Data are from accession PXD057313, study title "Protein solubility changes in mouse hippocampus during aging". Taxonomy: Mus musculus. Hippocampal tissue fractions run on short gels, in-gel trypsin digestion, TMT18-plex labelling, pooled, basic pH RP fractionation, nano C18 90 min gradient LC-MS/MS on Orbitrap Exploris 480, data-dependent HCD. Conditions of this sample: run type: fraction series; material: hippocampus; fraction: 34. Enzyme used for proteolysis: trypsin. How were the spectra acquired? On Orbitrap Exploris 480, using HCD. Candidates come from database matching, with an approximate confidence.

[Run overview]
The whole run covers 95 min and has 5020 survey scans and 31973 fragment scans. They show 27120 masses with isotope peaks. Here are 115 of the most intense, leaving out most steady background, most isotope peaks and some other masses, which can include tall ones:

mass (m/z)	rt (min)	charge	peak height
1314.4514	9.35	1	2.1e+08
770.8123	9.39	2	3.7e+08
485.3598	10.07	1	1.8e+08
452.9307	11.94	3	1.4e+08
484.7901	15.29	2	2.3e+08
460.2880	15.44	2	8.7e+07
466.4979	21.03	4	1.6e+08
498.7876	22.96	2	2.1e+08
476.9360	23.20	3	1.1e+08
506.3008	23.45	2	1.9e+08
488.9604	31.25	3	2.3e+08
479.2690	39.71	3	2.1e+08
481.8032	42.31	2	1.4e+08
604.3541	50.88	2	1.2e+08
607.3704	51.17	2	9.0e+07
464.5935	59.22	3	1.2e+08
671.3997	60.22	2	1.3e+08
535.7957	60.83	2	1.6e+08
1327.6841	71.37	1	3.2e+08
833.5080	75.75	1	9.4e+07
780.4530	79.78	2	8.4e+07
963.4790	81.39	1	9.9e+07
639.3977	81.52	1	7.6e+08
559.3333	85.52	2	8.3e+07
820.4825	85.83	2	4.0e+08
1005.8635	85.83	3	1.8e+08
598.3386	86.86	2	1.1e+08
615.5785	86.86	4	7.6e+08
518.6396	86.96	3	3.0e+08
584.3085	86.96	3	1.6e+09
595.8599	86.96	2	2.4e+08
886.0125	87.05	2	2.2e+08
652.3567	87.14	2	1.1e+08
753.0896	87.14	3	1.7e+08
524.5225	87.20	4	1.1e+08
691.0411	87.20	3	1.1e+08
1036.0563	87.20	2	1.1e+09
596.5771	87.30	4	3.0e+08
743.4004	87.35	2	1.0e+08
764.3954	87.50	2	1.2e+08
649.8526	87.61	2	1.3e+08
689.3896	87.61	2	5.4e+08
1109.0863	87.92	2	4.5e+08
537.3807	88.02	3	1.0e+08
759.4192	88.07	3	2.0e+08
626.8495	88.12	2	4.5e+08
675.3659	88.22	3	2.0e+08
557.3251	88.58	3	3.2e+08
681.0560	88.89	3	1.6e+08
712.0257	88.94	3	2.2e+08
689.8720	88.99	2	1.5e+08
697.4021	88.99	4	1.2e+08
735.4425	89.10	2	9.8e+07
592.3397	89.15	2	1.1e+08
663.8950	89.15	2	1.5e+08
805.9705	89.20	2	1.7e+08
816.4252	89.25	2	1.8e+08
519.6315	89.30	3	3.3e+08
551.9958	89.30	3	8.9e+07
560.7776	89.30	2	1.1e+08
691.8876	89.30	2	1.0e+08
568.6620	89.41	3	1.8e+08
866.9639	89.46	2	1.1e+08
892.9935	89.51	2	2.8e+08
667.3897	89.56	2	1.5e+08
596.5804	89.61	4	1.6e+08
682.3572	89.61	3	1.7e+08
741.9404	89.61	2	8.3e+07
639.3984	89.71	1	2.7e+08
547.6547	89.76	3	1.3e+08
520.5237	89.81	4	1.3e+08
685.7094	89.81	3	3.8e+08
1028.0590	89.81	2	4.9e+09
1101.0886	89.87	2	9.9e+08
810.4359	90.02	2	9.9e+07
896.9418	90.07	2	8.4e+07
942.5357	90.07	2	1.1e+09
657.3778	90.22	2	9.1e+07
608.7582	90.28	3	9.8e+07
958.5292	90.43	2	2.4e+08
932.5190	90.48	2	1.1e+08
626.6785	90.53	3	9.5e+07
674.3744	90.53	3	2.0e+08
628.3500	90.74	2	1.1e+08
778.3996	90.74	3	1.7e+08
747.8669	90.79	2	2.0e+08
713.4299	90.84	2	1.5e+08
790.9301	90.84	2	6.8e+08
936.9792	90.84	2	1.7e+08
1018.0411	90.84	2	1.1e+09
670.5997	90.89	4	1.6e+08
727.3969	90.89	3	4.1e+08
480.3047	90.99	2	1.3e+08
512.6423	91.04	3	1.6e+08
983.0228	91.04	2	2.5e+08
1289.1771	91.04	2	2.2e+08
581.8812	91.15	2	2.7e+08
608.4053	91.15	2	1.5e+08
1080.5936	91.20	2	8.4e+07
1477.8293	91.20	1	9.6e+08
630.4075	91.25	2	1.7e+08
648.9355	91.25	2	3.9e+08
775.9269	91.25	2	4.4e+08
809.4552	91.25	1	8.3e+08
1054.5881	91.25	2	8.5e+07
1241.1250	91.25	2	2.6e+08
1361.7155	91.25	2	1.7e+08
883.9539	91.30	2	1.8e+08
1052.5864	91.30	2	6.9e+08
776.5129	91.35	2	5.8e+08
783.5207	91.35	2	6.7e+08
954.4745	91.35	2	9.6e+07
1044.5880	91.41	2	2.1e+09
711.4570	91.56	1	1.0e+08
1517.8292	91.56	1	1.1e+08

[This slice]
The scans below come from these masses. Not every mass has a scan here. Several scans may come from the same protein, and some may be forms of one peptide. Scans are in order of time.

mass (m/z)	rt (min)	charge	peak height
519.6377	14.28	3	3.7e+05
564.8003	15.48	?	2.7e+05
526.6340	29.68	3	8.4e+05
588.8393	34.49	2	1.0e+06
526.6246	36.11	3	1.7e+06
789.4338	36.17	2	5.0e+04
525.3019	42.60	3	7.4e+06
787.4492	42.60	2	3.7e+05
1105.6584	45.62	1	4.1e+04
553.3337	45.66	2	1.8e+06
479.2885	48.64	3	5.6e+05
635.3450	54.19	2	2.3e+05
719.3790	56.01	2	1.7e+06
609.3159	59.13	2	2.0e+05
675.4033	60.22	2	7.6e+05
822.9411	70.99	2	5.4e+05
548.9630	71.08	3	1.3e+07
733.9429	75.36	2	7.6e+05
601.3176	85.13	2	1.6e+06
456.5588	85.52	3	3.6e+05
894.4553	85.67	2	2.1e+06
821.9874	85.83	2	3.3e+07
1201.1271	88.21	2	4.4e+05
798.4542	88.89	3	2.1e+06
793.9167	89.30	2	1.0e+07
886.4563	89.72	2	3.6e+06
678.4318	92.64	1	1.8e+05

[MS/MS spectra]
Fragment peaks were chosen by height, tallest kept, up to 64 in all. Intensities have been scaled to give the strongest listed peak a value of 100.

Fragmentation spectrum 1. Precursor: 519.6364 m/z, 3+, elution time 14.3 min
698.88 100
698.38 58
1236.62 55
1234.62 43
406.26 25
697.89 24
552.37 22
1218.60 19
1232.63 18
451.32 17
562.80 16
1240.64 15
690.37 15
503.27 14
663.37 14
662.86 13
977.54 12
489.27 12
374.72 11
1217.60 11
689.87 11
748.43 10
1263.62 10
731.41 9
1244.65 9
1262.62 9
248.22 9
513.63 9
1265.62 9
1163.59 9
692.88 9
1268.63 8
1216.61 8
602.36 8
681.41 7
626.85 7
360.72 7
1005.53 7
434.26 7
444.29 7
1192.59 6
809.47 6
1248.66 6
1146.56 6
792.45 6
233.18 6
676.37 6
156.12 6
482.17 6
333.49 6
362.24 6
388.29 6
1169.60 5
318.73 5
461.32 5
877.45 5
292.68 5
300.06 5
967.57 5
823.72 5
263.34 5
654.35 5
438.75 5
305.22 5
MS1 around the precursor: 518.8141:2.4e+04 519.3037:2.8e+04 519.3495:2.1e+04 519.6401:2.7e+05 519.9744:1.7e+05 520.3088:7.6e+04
Putative peptide: [+304.2071]-RGTEQETK[+304.2071]
P(correct): 0.98
Alternatives: -
From: Diacylglycerol kinase iota (Dgki, D3YWQ0)
Explained peaks:
- intact tag, 305.22
- b4++, 374.72
- b5++, 438.75
- y1, 451.32
- b1, 461.32
- b6++, 503.27
- prec-H2O+++, 513.63
- y2, 552.37
- b3-NH3, 602.36
- y3, 681.41
- b4-NH3, 731.41
- b4, 748.43
- y4-NH3, 792.45
- y4, 809.47
- a6, 977.54
- b6, 1005.53

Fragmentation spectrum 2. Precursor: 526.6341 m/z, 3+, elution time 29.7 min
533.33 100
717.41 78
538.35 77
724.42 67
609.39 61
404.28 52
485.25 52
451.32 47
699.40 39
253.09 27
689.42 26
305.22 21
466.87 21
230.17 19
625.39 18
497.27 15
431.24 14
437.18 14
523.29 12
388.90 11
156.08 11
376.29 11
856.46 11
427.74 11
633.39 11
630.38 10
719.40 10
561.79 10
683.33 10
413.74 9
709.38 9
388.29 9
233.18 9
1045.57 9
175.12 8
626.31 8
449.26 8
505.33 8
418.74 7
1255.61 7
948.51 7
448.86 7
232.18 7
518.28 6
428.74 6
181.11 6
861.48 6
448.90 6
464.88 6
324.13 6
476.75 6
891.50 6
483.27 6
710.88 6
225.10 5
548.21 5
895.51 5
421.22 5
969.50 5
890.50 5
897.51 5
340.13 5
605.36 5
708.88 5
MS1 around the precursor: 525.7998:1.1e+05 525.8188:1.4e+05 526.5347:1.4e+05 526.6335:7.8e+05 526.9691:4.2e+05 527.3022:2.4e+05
Putative peptide: [+304.2071]-VEPSHDASK[+304.2071]
P(correct): 0.99
Alternatives: -
From: Filamin-A (Flna, Q8BTM8)
Explained peaks:
- int SH, 225.10
- int HD, 253.09
- intact tag, 305.22
- int HDA, 324.13
- int SHD, 340.13
- a1, 376.29
- b1, 404.28
- b5-H2O++, 418.74
- b5++, 427.74
- y5++, 431.24
- int PSHD, 437.18
- y1, 451.32
- b6++, 485.25
- a2, 505.33
- y7++, 523.29
- b2, 533.33
- y2, 538.35
- y3, 609.39
- b3, 630.38
- a4, 689.42
- b4-H2O, 699.40
- b4, 717.41
- y4, 724.42
- y5, 861.48
- y6, 948.51
- b6, 969.50
- y7, 1045.57

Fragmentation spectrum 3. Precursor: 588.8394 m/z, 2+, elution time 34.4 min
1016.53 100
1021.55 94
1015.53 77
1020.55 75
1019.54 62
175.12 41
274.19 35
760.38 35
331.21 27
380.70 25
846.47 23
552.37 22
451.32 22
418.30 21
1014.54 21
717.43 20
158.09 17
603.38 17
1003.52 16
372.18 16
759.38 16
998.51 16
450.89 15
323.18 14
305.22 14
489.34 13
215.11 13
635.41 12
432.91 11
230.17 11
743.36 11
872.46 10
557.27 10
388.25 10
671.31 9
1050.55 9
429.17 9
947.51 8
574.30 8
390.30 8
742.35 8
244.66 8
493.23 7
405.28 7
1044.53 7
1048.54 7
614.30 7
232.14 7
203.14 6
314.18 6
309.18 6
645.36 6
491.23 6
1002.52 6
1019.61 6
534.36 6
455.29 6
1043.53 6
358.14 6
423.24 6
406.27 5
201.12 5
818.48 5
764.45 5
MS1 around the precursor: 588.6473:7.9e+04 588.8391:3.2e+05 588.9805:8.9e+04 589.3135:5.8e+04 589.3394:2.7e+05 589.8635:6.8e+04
Putative peptide: [+304.2071]-LANNEVGR
P(correct): 0.99
Alternatives: -
From: BMP/retinoic acid-inducible neural-specific protein 2 (Brinp2, Q6DFY8)
Explained peaks:
- y1-NH3, 158.09
- y1, 175.12
- y2-NH3, 215.11
- y2, 232.14
- intact tag, 305.22
- y3-NH3, 314.18
- y3, 331.21
- int NNE, 358.14
- a1, 390.30
- b1, 418.30
- int ANNE, 429.17
- b2, 489.34
- y5-NH3, 557.27
- y5, 574.30
- b3, 603.38
- y6-NH3, 671.31
- b4, 717.43
- y7-NH3, 742.35
- y7, 759.38
- a5, 818.48
- b5, 846.47

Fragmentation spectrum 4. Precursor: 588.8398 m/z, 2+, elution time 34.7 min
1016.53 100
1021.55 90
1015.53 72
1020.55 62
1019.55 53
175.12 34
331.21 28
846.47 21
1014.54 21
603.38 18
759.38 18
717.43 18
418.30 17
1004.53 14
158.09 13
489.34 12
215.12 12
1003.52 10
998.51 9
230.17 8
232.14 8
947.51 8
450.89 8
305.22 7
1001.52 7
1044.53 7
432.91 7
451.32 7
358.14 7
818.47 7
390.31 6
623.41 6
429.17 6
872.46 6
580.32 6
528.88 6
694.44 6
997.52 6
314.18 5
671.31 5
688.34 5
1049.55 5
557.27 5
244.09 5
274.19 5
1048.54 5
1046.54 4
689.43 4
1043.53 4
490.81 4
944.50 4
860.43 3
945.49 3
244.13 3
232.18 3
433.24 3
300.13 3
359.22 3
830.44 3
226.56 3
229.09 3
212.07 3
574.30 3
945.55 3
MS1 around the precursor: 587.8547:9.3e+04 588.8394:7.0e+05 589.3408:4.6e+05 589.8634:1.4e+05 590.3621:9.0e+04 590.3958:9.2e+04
Same precursor as scan 3 and at about the same time. The peaks in common include that scan's b3, b4, b5, y1, y2, y3, y5 and y7.
Putative peptide: [+304.2071]-LANNEVGR
P(correct): 0.99
Alternatives: -
From: BMP/retinoic acid-inducible neural-specific protein 2 (Brinp2, Q6DFY8)
Explained peaks:
- y1-NH3, 158.09
- y1, 175.12
- y2-NH3, 215.12
- y2, 232.14
- int ANN, 300.13
- intact tag, 305.22
- y3-NH3, 314.18
- y3, 331.21
- int NNE, 358.14
- a1, 390.31
- b1, 418.30
- int ANNE, 429.17
- b2, 489.34
- y5-NH3, 557.27
- y5, 574.30
- prec-NH3++, 580.32
- b3, 603.38
- y6-NH3, 671.31
- y6, 688.34
- a4, 689.43
- b4, 717.43
- y7, 759.38
- a5, 818.47
- b5, 846.47
- b6, 945.55

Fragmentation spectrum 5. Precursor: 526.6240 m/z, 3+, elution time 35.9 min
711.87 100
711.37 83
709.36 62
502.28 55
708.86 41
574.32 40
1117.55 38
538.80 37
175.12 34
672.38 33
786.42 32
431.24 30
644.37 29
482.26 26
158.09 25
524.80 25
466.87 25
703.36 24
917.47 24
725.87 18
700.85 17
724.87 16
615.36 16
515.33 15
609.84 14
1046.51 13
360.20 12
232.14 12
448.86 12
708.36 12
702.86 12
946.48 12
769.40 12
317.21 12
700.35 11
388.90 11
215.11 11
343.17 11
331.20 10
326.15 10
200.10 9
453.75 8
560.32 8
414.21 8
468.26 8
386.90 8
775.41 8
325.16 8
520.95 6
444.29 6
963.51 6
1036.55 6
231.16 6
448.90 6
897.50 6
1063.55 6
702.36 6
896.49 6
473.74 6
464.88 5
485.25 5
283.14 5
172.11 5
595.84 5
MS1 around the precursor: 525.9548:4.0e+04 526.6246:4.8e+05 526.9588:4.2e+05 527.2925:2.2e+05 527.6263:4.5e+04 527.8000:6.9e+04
Putative peptide: [+304.2071]-RAEMNGLAAQGR
P(correct): 0.99
Alternatives: -
From: Fructose-bisphosphate aldolase C (Aldoc, P05063)
Explained peaks:
- y1-NH3, 158.09
- int AQ-CO, 172.11
- y1, 175.12
- int AQ, 200.10
- y2-NH3, 215.11
- b1++, 231.16
- y2, 232.14
- b3++, 331.20
- y3-NH3, 343.17
- y3, 360.20
- y4-NH3, 414.21
- y4, 431.24
- b5++, 453.75
- b6-NH3++, 473.74
- b6++, 482.26
- y5-NH3, 485.25
- y5, 502.28
- b2-NH3, 515.33
- prec-NH3+++, 520.95
- b7++, 538.80
- b8++, 574.32
- b9++, 609.84
- y6, 615.36
- b3-NH3, 644.37
- y7, 672.38
- y8-NH3, 769.40
- b4-NH3, 775.41
- y8, 786.42
- y9, 917.47
- b6-NH3, 946.48
- b6, 963.51
- y10, 1046.51
- y11, 1117.55

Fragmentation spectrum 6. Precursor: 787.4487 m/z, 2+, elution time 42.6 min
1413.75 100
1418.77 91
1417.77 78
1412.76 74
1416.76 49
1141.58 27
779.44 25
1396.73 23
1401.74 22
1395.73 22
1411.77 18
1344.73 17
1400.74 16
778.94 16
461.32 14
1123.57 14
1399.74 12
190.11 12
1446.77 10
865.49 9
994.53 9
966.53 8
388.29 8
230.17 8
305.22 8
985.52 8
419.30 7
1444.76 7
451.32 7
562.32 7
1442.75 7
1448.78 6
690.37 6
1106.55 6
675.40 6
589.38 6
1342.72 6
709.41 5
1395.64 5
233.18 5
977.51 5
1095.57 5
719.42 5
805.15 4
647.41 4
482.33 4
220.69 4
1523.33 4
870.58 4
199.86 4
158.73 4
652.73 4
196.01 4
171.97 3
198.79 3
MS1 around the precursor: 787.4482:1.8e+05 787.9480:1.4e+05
Putative peptide: [+304.2071]-RQFEEEK[+304.2071]
P(correct): 0.90
Alternatives: -
From: Septin-7 (Septin7, O55131)
Explained peaks:
- intact tag, 305.22
- y1, 451.32
- b1, 461.32
- b2, 589.38
- y3, 709.41
- b3-NH3, 719.42
- prec-NH3++, 778.94
- prec-NH3++ 13C, 779.44
- b4, 865.49
- a5, 966.53
- b5-NH3, 977.51
- y5, 985.52
- b5, 994.53
- y6-H2O, 1095.57
- b6-NH3, 1106.55
- b6, 1123.57

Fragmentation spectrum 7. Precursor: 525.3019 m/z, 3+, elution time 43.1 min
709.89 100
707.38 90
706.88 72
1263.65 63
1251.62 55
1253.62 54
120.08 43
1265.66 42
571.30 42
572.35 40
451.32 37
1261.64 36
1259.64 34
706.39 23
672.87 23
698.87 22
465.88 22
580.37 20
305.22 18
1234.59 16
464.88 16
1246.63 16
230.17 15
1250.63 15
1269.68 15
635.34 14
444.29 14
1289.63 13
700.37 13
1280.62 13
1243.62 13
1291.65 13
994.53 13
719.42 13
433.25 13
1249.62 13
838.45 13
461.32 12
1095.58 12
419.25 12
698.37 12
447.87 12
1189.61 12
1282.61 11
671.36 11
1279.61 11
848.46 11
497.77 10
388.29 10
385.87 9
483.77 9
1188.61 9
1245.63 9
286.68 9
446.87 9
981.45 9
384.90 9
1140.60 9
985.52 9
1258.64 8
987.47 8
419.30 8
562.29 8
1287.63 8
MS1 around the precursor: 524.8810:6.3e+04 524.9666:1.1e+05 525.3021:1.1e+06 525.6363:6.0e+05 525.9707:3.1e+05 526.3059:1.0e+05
The same neutral mass as scan 6, in a different charge state. The peaks in common include scan 6's b1, b5, y1 and y5.
Putative peptide: [+304.2071]-RQFEEEK[+304.2071]
P(correct): 0.99
Alternatives: -
From: Septin-7 (Septin7, O55131)
Explained peaks:
- immonium F, 120.08
- b2-NH3++, 286.68
- intact tag, 305.22
- b4++, 433.25
- y1, 451.32
- b1, 461.32
- b5++, 497.77
- b6++, 562.29
- b2-NH3, 572.35
- y2, 580.37
- b3-NH3, 719.42
- y4, 838.45
- b4-NH3, 848.46
- y5, 985.52
- b5, 994.53

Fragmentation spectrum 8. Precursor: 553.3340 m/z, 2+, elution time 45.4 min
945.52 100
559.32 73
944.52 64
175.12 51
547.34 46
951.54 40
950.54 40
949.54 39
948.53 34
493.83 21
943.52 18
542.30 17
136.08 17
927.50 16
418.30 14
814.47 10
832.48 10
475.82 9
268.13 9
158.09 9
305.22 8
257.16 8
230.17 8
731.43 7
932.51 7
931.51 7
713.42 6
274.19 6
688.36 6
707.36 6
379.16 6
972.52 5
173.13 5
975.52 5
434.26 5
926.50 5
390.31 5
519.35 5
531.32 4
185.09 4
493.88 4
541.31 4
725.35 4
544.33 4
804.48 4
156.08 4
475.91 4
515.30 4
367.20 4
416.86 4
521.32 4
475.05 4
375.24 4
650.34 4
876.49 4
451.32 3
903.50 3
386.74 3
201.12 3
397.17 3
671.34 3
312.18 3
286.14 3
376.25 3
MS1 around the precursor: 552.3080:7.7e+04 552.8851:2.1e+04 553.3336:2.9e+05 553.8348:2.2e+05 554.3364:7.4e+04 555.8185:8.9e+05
Putative peptide: [+304.2071]-LEPSTVR
P(correct): 0.95
Alternatives: -
From: Liprin-alpha 4 (Ppfia4, B8QI36)
Explained peaks:
- y1-NH3, 158.09
- y1, 175.12
- y2-NH3, 257.16
- int PST-H2O, 268.13
- y2, 274.19
- int PST, 286.14
- intact tag, 305.22
- y3, 375.24
- a1, 390.31
- b1, 418.30
- a2, 519.35
- y5-H2O, 541.31
- y5-NH3, 542.30
- prec-H2O++, 544.33
- b2, 547.34
- y5, 559.32
- y6-NH3, 671.34
- y6, 688.36
- b4-H2O, 713.42
- b4, 731.43
- a5, 804.48
- b5-H2O, 814.47
- b5, 832.48

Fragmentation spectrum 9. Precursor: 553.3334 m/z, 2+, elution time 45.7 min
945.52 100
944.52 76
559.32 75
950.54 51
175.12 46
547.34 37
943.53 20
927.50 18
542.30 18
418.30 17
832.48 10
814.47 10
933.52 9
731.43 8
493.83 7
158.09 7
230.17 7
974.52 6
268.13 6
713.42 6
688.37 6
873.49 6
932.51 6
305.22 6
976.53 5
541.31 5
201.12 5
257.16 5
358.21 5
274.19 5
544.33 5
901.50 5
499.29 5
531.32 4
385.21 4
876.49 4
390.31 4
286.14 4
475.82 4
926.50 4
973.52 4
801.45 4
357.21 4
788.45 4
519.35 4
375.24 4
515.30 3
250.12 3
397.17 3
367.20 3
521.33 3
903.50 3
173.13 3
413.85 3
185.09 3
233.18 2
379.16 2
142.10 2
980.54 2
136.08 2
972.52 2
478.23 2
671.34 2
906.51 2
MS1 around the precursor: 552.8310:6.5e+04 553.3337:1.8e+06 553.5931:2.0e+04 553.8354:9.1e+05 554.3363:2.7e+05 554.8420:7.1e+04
Same precursor as scan 8 and at about the same time. Shared peaks include scan 8's b2, b4, b5, y1, y2, y3, y5 and y6.
Putative peptide: [+304.2071]-LEPSTVR
P(correct): 0.99
Alternatives: -
From: Liprin-alpha 4 (Ppfia4, B8QI36)
Explained peaks:
- y1-NH3, 158.09
- y1, 175.12
- y2-NH3, 257.16
- int PST-H2O, 268.13
- y2, 274.19
- int PST, 286.14
- intact tag, 305.22
- y3-NH3, 358.21
- y3, 375.24
- int PSTV, 385.21
- a1, 390.31
- b1, 418.30
- a2, 519.35
- y5-H2O, 541.31
- y5-NH3, 542.30
- prec-H2O++, 544.33
- b2, 547.34
- y5, 559.32
- y6-NH3, 671.34
- y6, 688.37
- b4-H2O, 713.42
- b4, 731.43
- b5-H2O, 814.47
- b5, 832.48

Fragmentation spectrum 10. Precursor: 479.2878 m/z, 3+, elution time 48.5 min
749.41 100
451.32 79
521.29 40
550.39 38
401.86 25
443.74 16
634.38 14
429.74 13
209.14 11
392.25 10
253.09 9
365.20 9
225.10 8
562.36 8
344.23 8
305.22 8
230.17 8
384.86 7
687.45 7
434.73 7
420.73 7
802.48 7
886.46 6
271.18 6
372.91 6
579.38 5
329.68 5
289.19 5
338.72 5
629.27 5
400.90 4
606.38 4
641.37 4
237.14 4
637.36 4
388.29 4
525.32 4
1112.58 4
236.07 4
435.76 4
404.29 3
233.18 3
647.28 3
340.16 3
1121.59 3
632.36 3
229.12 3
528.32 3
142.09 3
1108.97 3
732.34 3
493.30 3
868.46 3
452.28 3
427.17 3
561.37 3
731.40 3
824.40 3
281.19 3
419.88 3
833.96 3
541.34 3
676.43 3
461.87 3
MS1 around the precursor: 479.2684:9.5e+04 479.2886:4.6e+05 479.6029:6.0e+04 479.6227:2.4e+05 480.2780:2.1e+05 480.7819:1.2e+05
Putative peptide: [+304.2071]-SEIDHVK[+304.2071]
P(correct): 0.99
Alternatives: -
From: Keratin, type II cytoskeletal 6A (Krt6a, P50446) (or a close relative), a common contaminant
Explained peaks:
- int HV-CO, 209.14
- int DH-CO, 225.10
- int ID, 229.12
- int HV, 237.14
- int DH, 253.09
- intact tag, 305.22
- y3++, 344.23
- b1, 392.25
- b5-H2O++, 434.73
- b5++, 443.74
- y1, 451.32
- a2, 493.30
- b2, 521.29
- y2, 550.39
- a3, 606.38
- b3, 634.38
- y3, 687.45
- b4-H2O, 731.40
- b4, 749.41
- y4, 802.48
- b5-H2O, 868.46
- b5, 886.46

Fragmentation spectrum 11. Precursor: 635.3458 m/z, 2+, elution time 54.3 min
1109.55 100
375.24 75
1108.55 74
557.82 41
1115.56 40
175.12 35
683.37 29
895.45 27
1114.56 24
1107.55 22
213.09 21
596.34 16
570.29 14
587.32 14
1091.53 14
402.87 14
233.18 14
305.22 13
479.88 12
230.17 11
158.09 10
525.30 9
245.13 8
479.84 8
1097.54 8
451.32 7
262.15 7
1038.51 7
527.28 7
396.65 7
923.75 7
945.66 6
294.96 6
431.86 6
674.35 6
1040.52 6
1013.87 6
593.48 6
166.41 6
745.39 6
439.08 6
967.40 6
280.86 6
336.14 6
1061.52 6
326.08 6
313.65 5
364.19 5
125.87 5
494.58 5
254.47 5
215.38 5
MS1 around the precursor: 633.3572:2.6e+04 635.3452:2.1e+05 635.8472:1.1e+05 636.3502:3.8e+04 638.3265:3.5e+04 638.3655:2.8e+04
Putative peptide: [+304.2071]-GYASPDLSR
P(correct): 0.99
Alternatives: -
From: RAF proto-oncogene serine/threonine-protein kinase (Raf1, Q99N57)
Explained peaks:
- y1-NH3, 158.09
- y1, 175.12
- y2-NH3, 245.13
- y2, 262.15
- intact tag, 305.22
- y7-H2O++, 364.19
- y3, 375.24
- b2, 525.30
- y5-NH3, 570.29
- y5, 587.32
- b3, 596.34
- y6, 674.35
- b4, 683.37
- y7, 745.39
- b6, 895.45

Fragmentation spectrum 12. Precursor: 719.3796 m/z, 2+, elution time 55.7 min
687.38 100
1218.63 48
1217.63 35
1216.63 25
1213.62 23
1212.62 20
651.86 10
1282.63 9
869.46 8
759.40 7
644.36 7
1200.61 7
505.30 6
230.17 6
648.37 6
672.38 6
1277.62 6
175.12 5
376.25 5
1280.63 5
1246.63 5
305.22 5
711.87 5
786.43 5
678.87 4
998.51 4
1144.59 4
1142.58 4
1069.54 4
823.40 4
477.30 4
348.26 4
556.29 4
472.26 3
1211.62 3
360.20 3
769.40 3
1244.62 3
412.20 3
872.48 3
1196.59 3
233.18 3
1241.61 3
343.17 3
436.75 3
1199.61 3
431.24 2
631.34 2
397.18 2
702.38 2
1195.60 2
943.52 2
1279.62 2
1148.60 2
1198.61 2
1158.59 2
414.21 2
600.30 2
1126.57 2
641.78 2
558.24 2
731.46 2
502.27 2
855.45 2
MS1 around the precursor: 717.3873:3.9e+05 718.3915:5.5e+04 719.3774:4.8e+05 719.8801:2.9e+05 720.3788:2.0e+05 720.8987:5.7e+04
Against scan 5, this peptide measures about 140.11 Da lighter. Recurring here: that scan's y1, y3, y4, y5, y7 and y8. Shifted by that mass: scan 5's b6 to 823.40 (b5 here).
Putative peptide: [+304.2071]-AEM[+15.9949]NGLAAQGR
P(correct): 0.90
Alternatives: -
From: Fructose-bisphosphate aldolase C (Aldoc, P05063)
Explained peaks:
- y1, 175.12
- intact tag, 305.22
- y3-NH3, 343.17
- a1, 348.26
- y3, 360.20
- b1, 376.25
- y4-NH3, 414.21
- y4, 431.24
- a2, 477.30
- y5, 502.27
- b2, 505.30
- y7, 672.38
- prec-CH4SO++, 687.38
- b4-CH4SO, 702.38
- b5-CH4SO, 759.40
- y8-NH3, 769.40
- y8, 786.43
- b5, 823.40
- y9-CH4SO, 869.46
- b6-CH4SO, 872.48
- b7-CH4SO, 943.52
- y10-CH4SO, 998.51

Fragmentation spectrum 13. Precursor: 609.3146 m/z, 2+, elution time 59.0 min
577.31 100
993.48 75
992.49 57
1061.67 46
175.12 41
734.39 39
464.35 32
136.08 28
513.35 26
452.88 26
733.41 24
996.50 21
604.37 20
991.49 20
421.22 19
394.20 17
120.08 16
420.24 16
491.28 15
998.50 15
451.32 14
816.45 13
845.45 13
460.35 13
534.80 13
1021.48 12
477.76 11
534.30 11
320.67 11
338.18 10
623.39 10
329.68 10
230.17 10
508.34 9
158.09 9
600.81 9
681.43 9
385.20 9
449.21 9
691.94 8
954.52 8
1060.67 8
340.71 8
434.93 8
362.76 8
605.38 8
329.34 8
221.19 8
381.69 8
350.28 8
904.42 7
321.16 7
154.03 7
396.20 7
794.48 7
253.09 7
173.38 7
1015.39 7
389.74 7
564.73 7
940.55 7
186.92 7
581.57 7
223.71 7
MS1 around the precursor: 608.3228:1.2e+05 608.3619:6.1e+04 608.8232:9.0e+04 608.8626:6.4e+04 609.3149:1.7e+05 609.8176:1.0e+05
Putative peptide: [+304.2071]-DALEM[+15.9949]YR
P(correct): 0.98
Alternatives: -
From: Diacylglycerol kinase iota (Dgki, D3YWQ0)
Explained peaks:
- immonium Y, 136.08
- y1-NH3, 158.09
- y1, 175.12
- y2-NH3, 321.16
- y2, 338.18
- b1, 420.24
- y3-CH4SO, 421.22
- b2, 491.28
- prec-CH4SO++, 577.31
- b3, 604.37
- b4, 733.41
- y6-CH4SO, 734.39
- b5-CH4SO, 816.45

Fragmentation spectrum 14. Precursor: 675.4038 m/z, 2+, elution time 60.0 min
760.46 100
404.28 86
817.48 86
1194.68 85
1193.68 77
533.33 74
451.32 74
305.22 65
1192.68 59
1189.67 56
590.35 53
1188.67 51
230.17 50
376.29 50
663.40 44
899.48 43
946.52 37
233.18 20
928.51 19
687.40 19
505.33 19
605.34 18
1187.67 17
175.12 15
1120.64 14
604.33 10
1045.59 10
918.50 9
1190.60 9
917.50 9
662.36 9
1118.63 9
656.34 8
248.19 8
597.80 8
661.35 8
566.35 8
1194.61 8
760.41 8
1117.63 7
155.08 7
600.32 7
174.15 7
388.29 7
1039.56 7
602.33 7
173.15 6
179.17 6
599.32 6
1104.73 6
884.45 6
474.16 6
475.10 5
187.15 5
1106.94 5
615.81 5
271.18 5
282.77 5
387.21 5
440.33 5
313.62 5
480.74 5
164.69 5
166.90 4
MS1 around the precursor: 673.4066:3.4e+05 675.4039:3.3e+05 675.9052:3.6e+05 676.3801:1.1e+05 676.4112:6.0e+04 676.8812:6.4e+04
Putative peptide: [+304.2071]-VEGPPDK[+304.2071]
P(correct): 0.99
Alternatives: -
From: Ganglioside-induced differentiation-associated protein 1 (Gdap1, O88741)
Explained peaks:
- int GP, 155.08
- intact tag, 305.22
- a1, 376.29
- b1, 404.28
- y1, 451.32
- a2, 505.33
- b2, 533.33
- y2, 566.35
- b3, 590.35
- y3, 663.40
- b4, 687.40
- y4, 760.46
- y5, 817.48
- b6, 899.48
- y6-H2O, 928.51
- y6, 946.52

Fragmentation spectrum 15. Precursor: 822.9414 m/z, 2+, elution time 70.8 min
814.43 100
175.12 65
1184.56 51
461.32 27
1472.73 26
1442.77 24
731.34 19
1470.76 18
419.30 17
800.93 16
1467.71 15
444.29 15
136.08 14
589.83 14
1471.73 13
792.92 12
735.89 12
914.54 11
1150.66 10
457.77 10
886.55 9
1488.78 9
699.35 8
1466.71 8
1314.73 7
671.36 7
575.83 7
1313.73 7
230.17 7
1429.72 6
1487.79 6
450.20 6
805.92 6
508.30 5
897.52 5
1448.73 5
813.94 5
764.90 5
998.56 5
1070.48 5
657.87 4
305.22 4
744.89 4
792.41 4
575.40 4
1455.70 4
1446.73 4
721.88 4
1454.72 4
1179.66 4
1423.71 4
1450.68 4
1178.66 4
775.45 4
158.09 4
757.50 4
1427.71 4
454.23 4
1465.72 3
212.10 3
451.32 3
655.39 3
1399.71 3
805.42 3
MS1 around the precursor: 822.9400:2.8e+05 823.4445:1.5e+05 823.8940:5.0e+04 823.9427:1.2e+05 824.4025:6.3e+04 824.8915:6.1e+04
Putative peptide: [+304.2071]-RPNLETYYER
P(correct): 0.98
Alternatives: -
From: Ganglioside-induced differentiation-associated protein 1 (Gdap1, O88741)
Explained peaks:
- immonium Y, 136.08
- y1-NH3, 158.09
- y1, 175.12
- int PN, 212.10
- intact tag, 305.22
- y3-NH3, 450.20
- int PNLE, 454.23
- b5++, 457.77
- b1, 461.32
- b6++, 508.30
- b7++, 589.83
- b3-NH3, 655.39
- b8++, 671.36
- y5, 731.34
- b9++, 735.89
- prec-H2O++, 813.94
- prec-NH3++, 814.43
- a5, 886.55
- b5-NH3, 897.52
- b5, 914.54
- b6-NH3, 998.56
- y8-NH3, 1070.48
- a7, 1150.66
- b7, 1178.66
- b7 13C, 1179.66
- y9, 1184.56
- a9, 1442.77
- b9, 1470.76

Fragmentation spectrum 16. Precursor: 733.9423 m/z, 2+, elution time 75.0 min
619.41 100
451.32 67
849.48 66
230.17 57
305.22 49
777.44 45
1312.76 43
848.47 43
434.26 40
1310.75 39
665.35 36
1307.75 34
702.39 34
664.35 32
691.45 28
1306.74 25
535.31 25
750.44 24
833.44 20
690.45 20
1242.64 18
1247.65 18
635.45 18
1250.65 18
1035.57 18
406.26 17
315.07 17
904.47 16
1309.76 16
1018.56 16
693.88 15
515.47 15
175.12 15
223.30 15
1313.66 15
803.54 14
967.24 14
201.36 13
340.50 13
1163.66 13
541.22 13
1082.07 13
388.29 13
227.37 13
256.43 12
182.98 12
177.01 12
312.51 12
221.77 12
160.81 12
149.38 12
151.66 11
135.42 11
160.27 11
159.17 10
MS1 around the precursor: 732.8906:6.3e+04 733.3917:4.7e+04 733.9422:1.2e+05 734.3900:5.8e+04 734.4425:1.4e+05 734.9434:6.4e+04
Putative peptide: [+304.2071]-ETELAPAK[+304.2071]
P(correct): 0.99
Alternatives: -
From: Microtubule-associated protein 4 (Map4, P27546)
Explained peaks:
- intact tag, 305.22
- a1, 406.26
- b1, 434.26
- y1, 451.32
- b2, 535.31
- y3, 619.41
- b3, 664.35
- y4, 690.45
- b4, 777.44
- y5, 803.54
- b5, 848.47

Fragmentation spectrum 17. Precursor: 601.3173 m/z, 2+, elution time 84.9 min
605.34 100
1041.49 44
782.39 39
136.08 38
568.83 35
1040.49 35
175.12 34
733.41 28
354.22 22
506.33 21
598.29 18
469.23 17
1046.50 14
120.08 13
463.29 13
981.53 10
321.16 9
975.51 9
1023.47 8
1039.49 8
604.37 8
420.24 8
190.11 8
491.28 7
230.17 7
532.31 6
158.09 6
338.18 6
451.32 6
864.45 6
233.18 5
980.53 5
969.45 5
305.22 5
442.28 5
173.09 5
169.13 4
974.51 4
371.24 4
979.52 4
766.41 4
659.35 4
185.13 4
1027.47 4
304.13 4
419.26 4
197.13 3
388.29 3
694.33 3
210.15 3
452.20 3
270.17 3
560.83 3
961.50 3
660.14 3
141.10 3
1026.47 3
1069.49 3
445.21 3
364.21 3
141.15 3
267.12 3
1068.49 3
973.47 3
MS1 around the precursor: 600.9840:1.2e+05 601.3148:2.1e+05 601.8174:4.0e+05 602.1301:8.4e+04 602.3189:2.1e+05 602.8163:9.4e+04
Compared with scan 13, this peptide measures about 15.99 Da lighter. The peaks in common include scan 13's b1, b2, b3, b4, y1 and y2.
Putative peptide: [+304.2071]-DALEMYR
P(correct): 0.99
Alternatives: -
From: Diacylglycerol kinase iota (Dgki, D3YWQ0)
Explained peaks:
- immonium Y, 136.08
- y1-NH3, 158.09
- y1, 175.12
- intact tag, 305.22
- y2-NH3, 321.16
- y2, 338.18
- b1, 420.24
- int ALEM, 445.21
- y3-NH3, 452.20
- a2, 463.29
- y3, 469.23
- b2, 491.28
- b3, 604.37
- y5-NH3, 694.33
- b4, 733.41
- y6, 782.39
- b5, 864.45

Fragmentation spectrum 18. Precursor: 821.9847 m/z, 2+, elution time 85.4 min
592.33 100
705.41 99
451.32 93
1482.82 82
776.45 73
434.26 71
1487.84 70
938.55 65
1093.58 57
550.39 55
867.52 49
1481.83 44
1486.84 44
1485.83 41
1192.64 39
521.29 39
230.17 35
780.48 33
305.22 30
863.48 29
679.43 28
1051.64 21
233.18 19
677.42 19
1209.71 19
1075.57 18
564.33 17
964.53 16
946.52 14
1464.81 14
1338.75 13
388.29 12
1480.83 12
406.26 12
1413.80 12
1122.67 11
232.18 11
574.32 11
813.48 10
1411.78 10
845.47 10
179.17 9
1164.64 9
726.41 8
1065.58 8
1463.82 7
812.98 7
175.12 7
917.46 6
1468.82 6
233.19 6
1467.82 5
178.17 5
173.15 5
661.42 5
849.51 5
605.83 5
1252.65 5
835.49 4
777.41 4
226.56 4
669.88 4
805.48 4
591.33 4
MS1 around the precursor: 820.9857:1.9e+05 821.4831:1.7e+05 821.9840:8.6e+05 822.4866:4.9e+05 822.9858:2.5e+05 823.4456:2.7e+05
Putative peptide: [+304.2071]-ESAIASTEVK[+304.2071]
P(correct): 0.99
Alternatives: -
From: Histone deacetylase 5 (Hdac5, Q9Z2V6)
Explained peaks:
- intact tag, 305.22
- a1, 406.26
- b1, 434.26
- y1, 451.32
- b2, 521.29
- y2, 550.39
- a3, 564.33
- b3-H2O, 574.32
- b3, 592.33
- y3-H2O, 661.42
- a4, 677.42
- y3, 679.43
- b4, 705.41
- b5, 776.45
- y4, 780.48
- prec-H2O++, 812.98
- prec-H2O++ 13C, 813.48
- a6, 835.49
- b6-H2O, 845.47
- y5-H2O, 849.51
- b6, 863.48
- y5, 867.52
- y6, 938.55
- b7-H2O, 946.52
- b7, 964.53
- y7, 1051.64
- a8, 1065.58
- b8-H2O, 1075.57
- b8, 1093.58
- y8, 1122.67
- a9, 1164.64
- b9, 1192.64
- y9, 1209.71

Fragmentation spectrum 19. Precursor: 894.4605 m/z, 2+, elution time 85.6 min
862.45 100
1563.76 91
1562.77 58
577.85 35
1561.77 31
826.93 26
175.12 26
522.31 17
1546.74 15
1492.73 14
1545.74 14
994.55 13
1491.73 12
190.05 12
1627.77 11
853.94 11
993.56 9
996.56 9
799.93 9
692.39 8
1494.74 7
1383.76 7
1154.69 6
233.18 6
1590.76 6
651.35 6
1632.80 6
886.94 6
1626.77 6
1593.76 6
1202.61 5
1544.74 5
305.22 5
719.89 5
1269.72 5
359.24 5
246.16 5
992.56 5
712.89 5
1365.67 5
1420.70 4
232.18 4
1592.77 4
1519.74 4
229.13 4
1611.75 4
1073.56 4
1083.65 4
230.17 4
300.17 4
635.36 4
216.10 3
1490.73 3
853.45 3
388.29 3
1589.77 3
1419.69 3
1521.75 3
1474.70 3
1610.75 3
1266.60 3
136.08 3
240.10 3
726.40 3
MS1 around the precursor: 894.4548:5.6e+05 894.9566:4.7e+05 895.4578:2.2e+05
Putative peptide: [+42.0106]-M[+15.9949]NTNDAK[+304.2071]EYLAR
P(correct): 0.90
Alternatives: -
From: Adenylate kinase isoenzyme 5 (Ak5, Q920P5)
Explained peaks:
- immonium Y, 136.08
- y1, 175.12
- b1, 190.05
- y2-NH3, 229.13
- b2-CH4SO, 240.10
- y2, 246.16
- intact tag, 305.22
- y3, 359.24
- y4, 522.31
- y7++, 577.85
- y8++, 635.36
- y5, 651.35
- y9++, 692.39
- y11++, 799.93
- prec-CH4SO++, 862.45
- b7-CH4SO, 1073.56
- y6, 1083.65
- y7, 1154.69
- b8-CH4SO, 1202.61
- b8, 1266.60
- y8, 1269.72
- b9-CH4SO, 1365.67
- y9, 1383.76

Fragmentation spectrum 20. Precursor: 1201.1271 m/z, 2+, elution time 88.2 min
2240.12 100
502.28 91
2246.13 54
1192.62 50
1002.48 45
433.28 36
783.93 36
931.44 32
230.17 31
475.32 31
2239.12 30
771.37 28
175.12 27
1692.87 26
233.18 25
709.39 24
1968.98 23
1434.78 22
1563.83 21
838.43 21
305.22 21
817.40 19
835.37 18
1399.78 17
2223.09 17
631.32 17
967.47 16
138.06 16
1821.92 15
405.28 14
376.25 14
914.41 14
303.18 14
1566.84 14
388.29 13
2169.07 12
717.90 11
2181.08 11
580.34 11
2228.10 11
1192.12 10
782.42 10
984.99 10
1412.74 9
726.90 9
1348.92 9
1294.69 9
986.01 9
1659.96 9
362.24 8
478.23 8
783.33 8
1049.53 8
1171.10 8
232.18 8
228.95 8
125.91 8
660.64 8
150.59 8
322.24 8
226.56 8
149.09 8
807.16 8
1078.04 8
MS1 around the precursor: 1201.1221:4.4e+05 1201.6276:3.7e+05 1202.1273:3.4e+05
Putative peptide: [+304.2071]-QFEEEK[+304.2071]ANWEAQQR
P(correct): 0.99
Alternatives: -
From: Septin-7 (Septin7, O55131)
Explained peaks:
- y1, 175.12
- y2, 303.18
- intact tag, 305.22
- a1, 405.28
- b1, 433.28
- y4, 502.28
- b2, 580.34
- y5, 631.32
- b3, 709.39
- y9++, 717.90
- y10++, 782.42
- b8-H2O++, 783.93
- y6, 817.40
- b4, 838.43
- y7-NH3, 914.41
- y7, 931.44
- b5, 967.47
- y13++, 984.99
- b11++, 986.01
- y8, 1002.48
- prec-H2O++, 1192.12
- prec-NH3++, 1192.62
- b6, 1399.78
- y9, 1434.78
- y10, 1563.83
- b8-H2O, 1566.84
- y11, 1692.87
- y12, 1821.92
- y13, 1968.98

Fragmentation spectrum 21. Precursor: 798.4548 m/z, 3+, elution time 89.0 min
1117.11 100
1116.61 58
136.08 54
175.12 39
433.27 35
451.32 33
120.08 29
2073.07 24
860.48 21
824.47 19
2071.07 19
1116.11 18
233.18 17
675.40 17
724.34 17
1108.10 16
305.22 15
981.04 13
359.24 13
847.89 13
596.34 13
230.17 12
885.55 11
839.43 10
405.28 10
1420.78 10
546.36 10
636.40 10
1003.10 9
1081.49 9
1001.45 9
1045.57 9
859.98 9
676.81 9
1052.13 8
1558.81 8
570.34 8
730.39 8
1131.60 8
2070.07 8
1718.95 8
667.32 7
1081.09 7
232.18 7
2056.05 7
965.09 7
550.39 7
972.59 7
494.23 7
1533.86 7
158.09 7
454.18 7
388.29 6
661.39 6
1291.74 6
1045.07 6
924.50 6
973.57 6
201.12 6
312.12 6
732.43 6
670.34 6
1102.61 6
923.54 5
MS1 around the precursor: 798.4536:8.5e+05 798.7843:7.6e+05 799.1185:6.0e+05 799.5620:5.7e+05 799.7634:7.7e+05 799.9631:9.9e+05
Putative peptide: [+304.2071]-QLEGQLEEK[+304.2071]NQELAR
P(correct): 0.99
Alternatives: -
From: Liprin-alpha 4 (Ppfia4, B8QI36)
Explained peaks:
- y1-NH3, 158.09
- y1, 175.12
- intact tag, 305.22
- y3, 359.24
- a1, 405.28
- b1, 433.27
- b2, 546.36
- b3, 675.40
- y6, 730.39
- b4, 732.43
- y12++, 859.98
- b5, 860.48
- y13++, 924.50
- b6, 973.57
- y14++, 981.04
- b7, 1102.61
- y8, 1291.74
- y9, 1420.78
- y10, 1533.86
- y12, 1718.95

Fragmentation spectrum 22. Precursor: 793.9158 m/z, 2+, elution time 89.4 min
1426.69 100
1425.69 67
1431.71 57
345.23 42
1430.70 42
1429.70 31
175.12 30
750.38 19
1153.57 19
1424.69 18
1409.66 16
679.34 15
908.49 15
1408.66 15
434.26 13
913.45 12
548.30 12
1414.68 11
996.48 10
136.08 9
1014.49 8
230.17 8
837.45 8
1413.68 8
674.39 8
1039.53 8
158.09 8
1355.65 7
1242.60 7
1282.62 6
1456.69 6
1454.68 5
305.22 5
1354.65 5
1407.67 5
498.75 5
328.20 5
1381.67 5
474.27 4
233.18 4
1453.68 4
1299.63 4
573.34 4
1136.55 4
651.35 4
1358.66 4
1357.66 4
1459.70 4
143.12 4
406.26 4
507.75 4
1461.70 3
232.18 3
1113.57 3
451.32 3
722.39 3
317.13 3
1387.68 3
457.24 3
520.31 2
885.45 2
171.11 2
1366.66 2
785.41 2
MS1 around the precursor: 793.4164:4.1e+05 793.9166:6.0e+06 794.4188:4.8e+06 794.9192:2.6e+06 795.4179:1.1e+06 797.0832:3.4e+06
Putative peptide: [+304.2071]-ENMAYTVEGIR
P(correct): 0.99
Alternatives: -
From: Cytochrome b-c1 complex subunit 2, mitochondrial (Uqcrc2, Q9DB77)
Explained peaks:
- immonium Y, 136.08
- y1-NH3, 158.09
- y1, 175.12
- intact tag, 305.22
- int NMA, 317.13
- y3-NH3, 328.20
- y3, 345.23
- a1, 406.26
- b1, 434.26
- y4-NH3, 457.24
- y4, 474.27
- a2, 520.31
- b2, 548.30
- y5, 573.34
- a3, 651.35
- y6, 674.39
- b3, 679.34
- a4, 722.39
- b4, 750.38
- prec-NH3++, 785.41
- y7, 837.45
- a5, 885.45
- y8, 908.49
- b5, 913.45
- b6-H2O, 996.48
- b6, 1014.49
- y9, 1039.53
- b7, 1113.57
- y10-NH3, 1136.55
- y10, 1153.57
- b8, 1242.60
- b9, 1299.63

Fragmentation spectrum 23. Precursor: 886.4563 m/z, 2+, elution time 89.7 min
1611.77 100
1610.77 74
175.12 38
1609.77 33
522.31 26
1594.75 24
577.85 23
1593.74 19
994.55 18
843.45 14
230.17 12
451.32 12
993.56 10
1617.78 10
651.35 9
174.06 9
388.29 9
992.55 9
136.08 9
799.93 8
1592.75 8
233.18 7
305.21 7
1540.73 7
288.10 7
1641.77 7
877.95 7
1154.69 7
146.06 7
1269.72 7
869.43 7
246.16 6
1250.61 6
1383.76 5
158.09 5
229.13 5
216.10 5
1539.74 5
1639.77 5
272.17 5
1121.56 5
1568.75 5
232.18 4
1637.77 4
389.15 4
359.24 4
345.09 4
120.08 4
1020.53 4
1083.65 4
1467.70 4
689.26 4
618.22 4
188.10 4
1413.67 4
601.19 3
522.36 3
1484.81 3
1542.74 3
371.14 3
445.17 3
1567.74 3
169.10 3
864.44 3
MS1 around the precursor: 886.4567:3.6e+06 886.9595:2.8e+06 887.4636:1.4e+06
Compared with scan 19, this peptide measures about 16.01 Da lighter. The peaks in common include scan 19's y4, y5, y6, y7, y7++, y8, y9 and y11++. Shifted by that mass: that scan's b8 to 1250.61.
Putative peptide: [+42.0106]-MNTNDAK[+304.2071]EYLAR
P(correct): 0.99
Alternatives: -
From: Adenylate kinase isoenzyme 5 (Ak5, Q920P5)
Explained peaks:
- immonium Y, 136.08
- a1, 146.06
- y1-NH3, 158.09
- b1, 174.06
- y1, 175.12
- y2-NH3, 229.13
- y2, 246.16
- b2, 288.10
- intact tag, 305.21
- y3, 359.24
- b3-H2O, 371.14
- b3, 389.15
- int NTND, 445.17
- y4, 522.31
- y7++, 577.85
- b5-NH3, 601.19
- b5, 618.22
- y5, 651.35
- b6, 689.26
- y11++, 799.93
- prec-NH3++, 877.95
- y6, 1083.65
- b7, 1121.56
- y7, 1154.69
- b8, 1250.61
- y8, 1269.72
- y9, 1383.76
- b9, 1413.67
- y10, 1484.81

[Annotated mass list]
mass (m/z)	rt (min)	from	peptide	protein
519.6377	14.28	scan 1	[+304.2071]-RGTEQETK[+304.2071]	Dgki
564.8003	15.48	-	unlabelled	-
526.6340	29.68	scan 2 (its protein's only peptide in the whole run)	[+304.2071]-VEPSHDASK[+304.2071]	Flna (rests on one peptide)
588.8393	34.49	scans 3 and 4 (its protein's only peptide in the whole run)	[+304.2071]-LANNEVGR	Brinp2 (rests on one peptide)
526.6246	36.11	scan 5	[+304.2071]-RAEMNGLAAQGR	Aldoc
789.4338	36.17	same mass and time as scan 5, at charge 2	[+304.2071]-RAEMNGLAAQGR	Aldoc
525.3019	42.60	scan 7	[+304.2071]-RQFEEEK[+304.2071]	Septin7
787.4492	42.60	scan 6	[+304.2071]-RQFEEEK[+304.2071]	Septin7
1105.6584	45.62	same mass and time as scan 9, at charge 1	[+304.2071]-LEPSTVR	Ppfia4
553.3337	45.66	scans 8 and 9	[+304.2071]-LEPSTVR	Ppfia4
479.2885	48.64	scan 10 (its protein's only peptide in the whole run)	[+304.2071]-SEIDHVK[+304.2071]	Krt6a (or a close relative), a contaminant (rests on one peptide)
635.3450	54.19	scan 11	[+304.2071]-GYASPDLSR	Raf1
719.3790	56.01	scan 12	[+304.2071]-AEM[+15.9949]NGLAAQGR	Aldoc
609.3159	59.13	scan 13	[+304.2071]-DALEM[+15.9949]YR	Dgki
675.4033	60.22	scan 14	[+304.2071]-VEGPPDK[+304.2071]	Gdap1
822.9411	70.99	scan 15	[+304.2071]-RPNLETYYER	Gdap1
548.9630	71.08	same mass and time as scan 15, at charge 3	[+304.2071]-RPNLETYYER	Gdap1
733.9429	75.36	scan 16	[+304.2071]-ETELAPAK[+304.2071]	Map4
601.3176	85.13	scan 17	[+304.2071]-DALEMYR	Dgki
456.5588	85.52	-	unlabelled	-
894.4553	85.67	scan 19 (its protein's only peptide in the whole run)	[+42.0106]-M[+15.9949]NTNDAK[+304.2071]EYLAR	Ak5 (rests on one peptide)
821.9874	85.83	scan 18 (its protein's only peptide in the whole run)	[+304.2071]-ESAIASTEVK[+304.2071]	Hdac5 (rests on one peptide)
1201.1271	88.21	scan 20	[+304.2071]-QFEEEK[+304.2071]ANWEAQQR	Septin7
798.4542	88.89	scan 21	[+304.2071]-QLEGQLEEK[+304.2071]NQELAR	Ppfia4
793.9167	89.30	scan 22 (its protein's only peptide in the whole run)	[+304.2071]-ENMAYTVEGIR	Uqcrc2 (rests on one peptide)
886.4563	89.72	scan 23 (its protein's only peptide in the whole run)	[+42.0106]-MNTNDAK[+304.2071]EYLAR	Ak5 (rests on one peptide)
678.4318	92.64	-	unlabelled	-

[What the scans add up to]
- Scans 1, 13 and 17: 2 peptides of Diacylglycerol kinase iota (Dgki, D3YWQ0). These scans cover residues 348-355 and 411-417 of its 1050 residues.
- Scans 5 and 12: 2 peptides of Fructose-bisphosphate aldolase C (Aldoc, P05063). These scans cover residues 331-342 of its 363 residues.
- Scans 6, 7 and 20: 2 peptides of Septin-7 (Septin7, O55131). These scans cover residues 401-415 of its 436 residues.
- Scans 8, 9 and 21: 2 peptides of Liprin-alpha 4 (Ppfia4, B8QI36). These scans cover residues 394-408 and 1177-1183 of its 1187 residues.
- Scans 14 and 15: 2 peptides of Ganglioside-induced differentiation-associated protein 1 (Gdap1, O88741). These scans cover residues 16-22 and 273-282 of its 358 residues.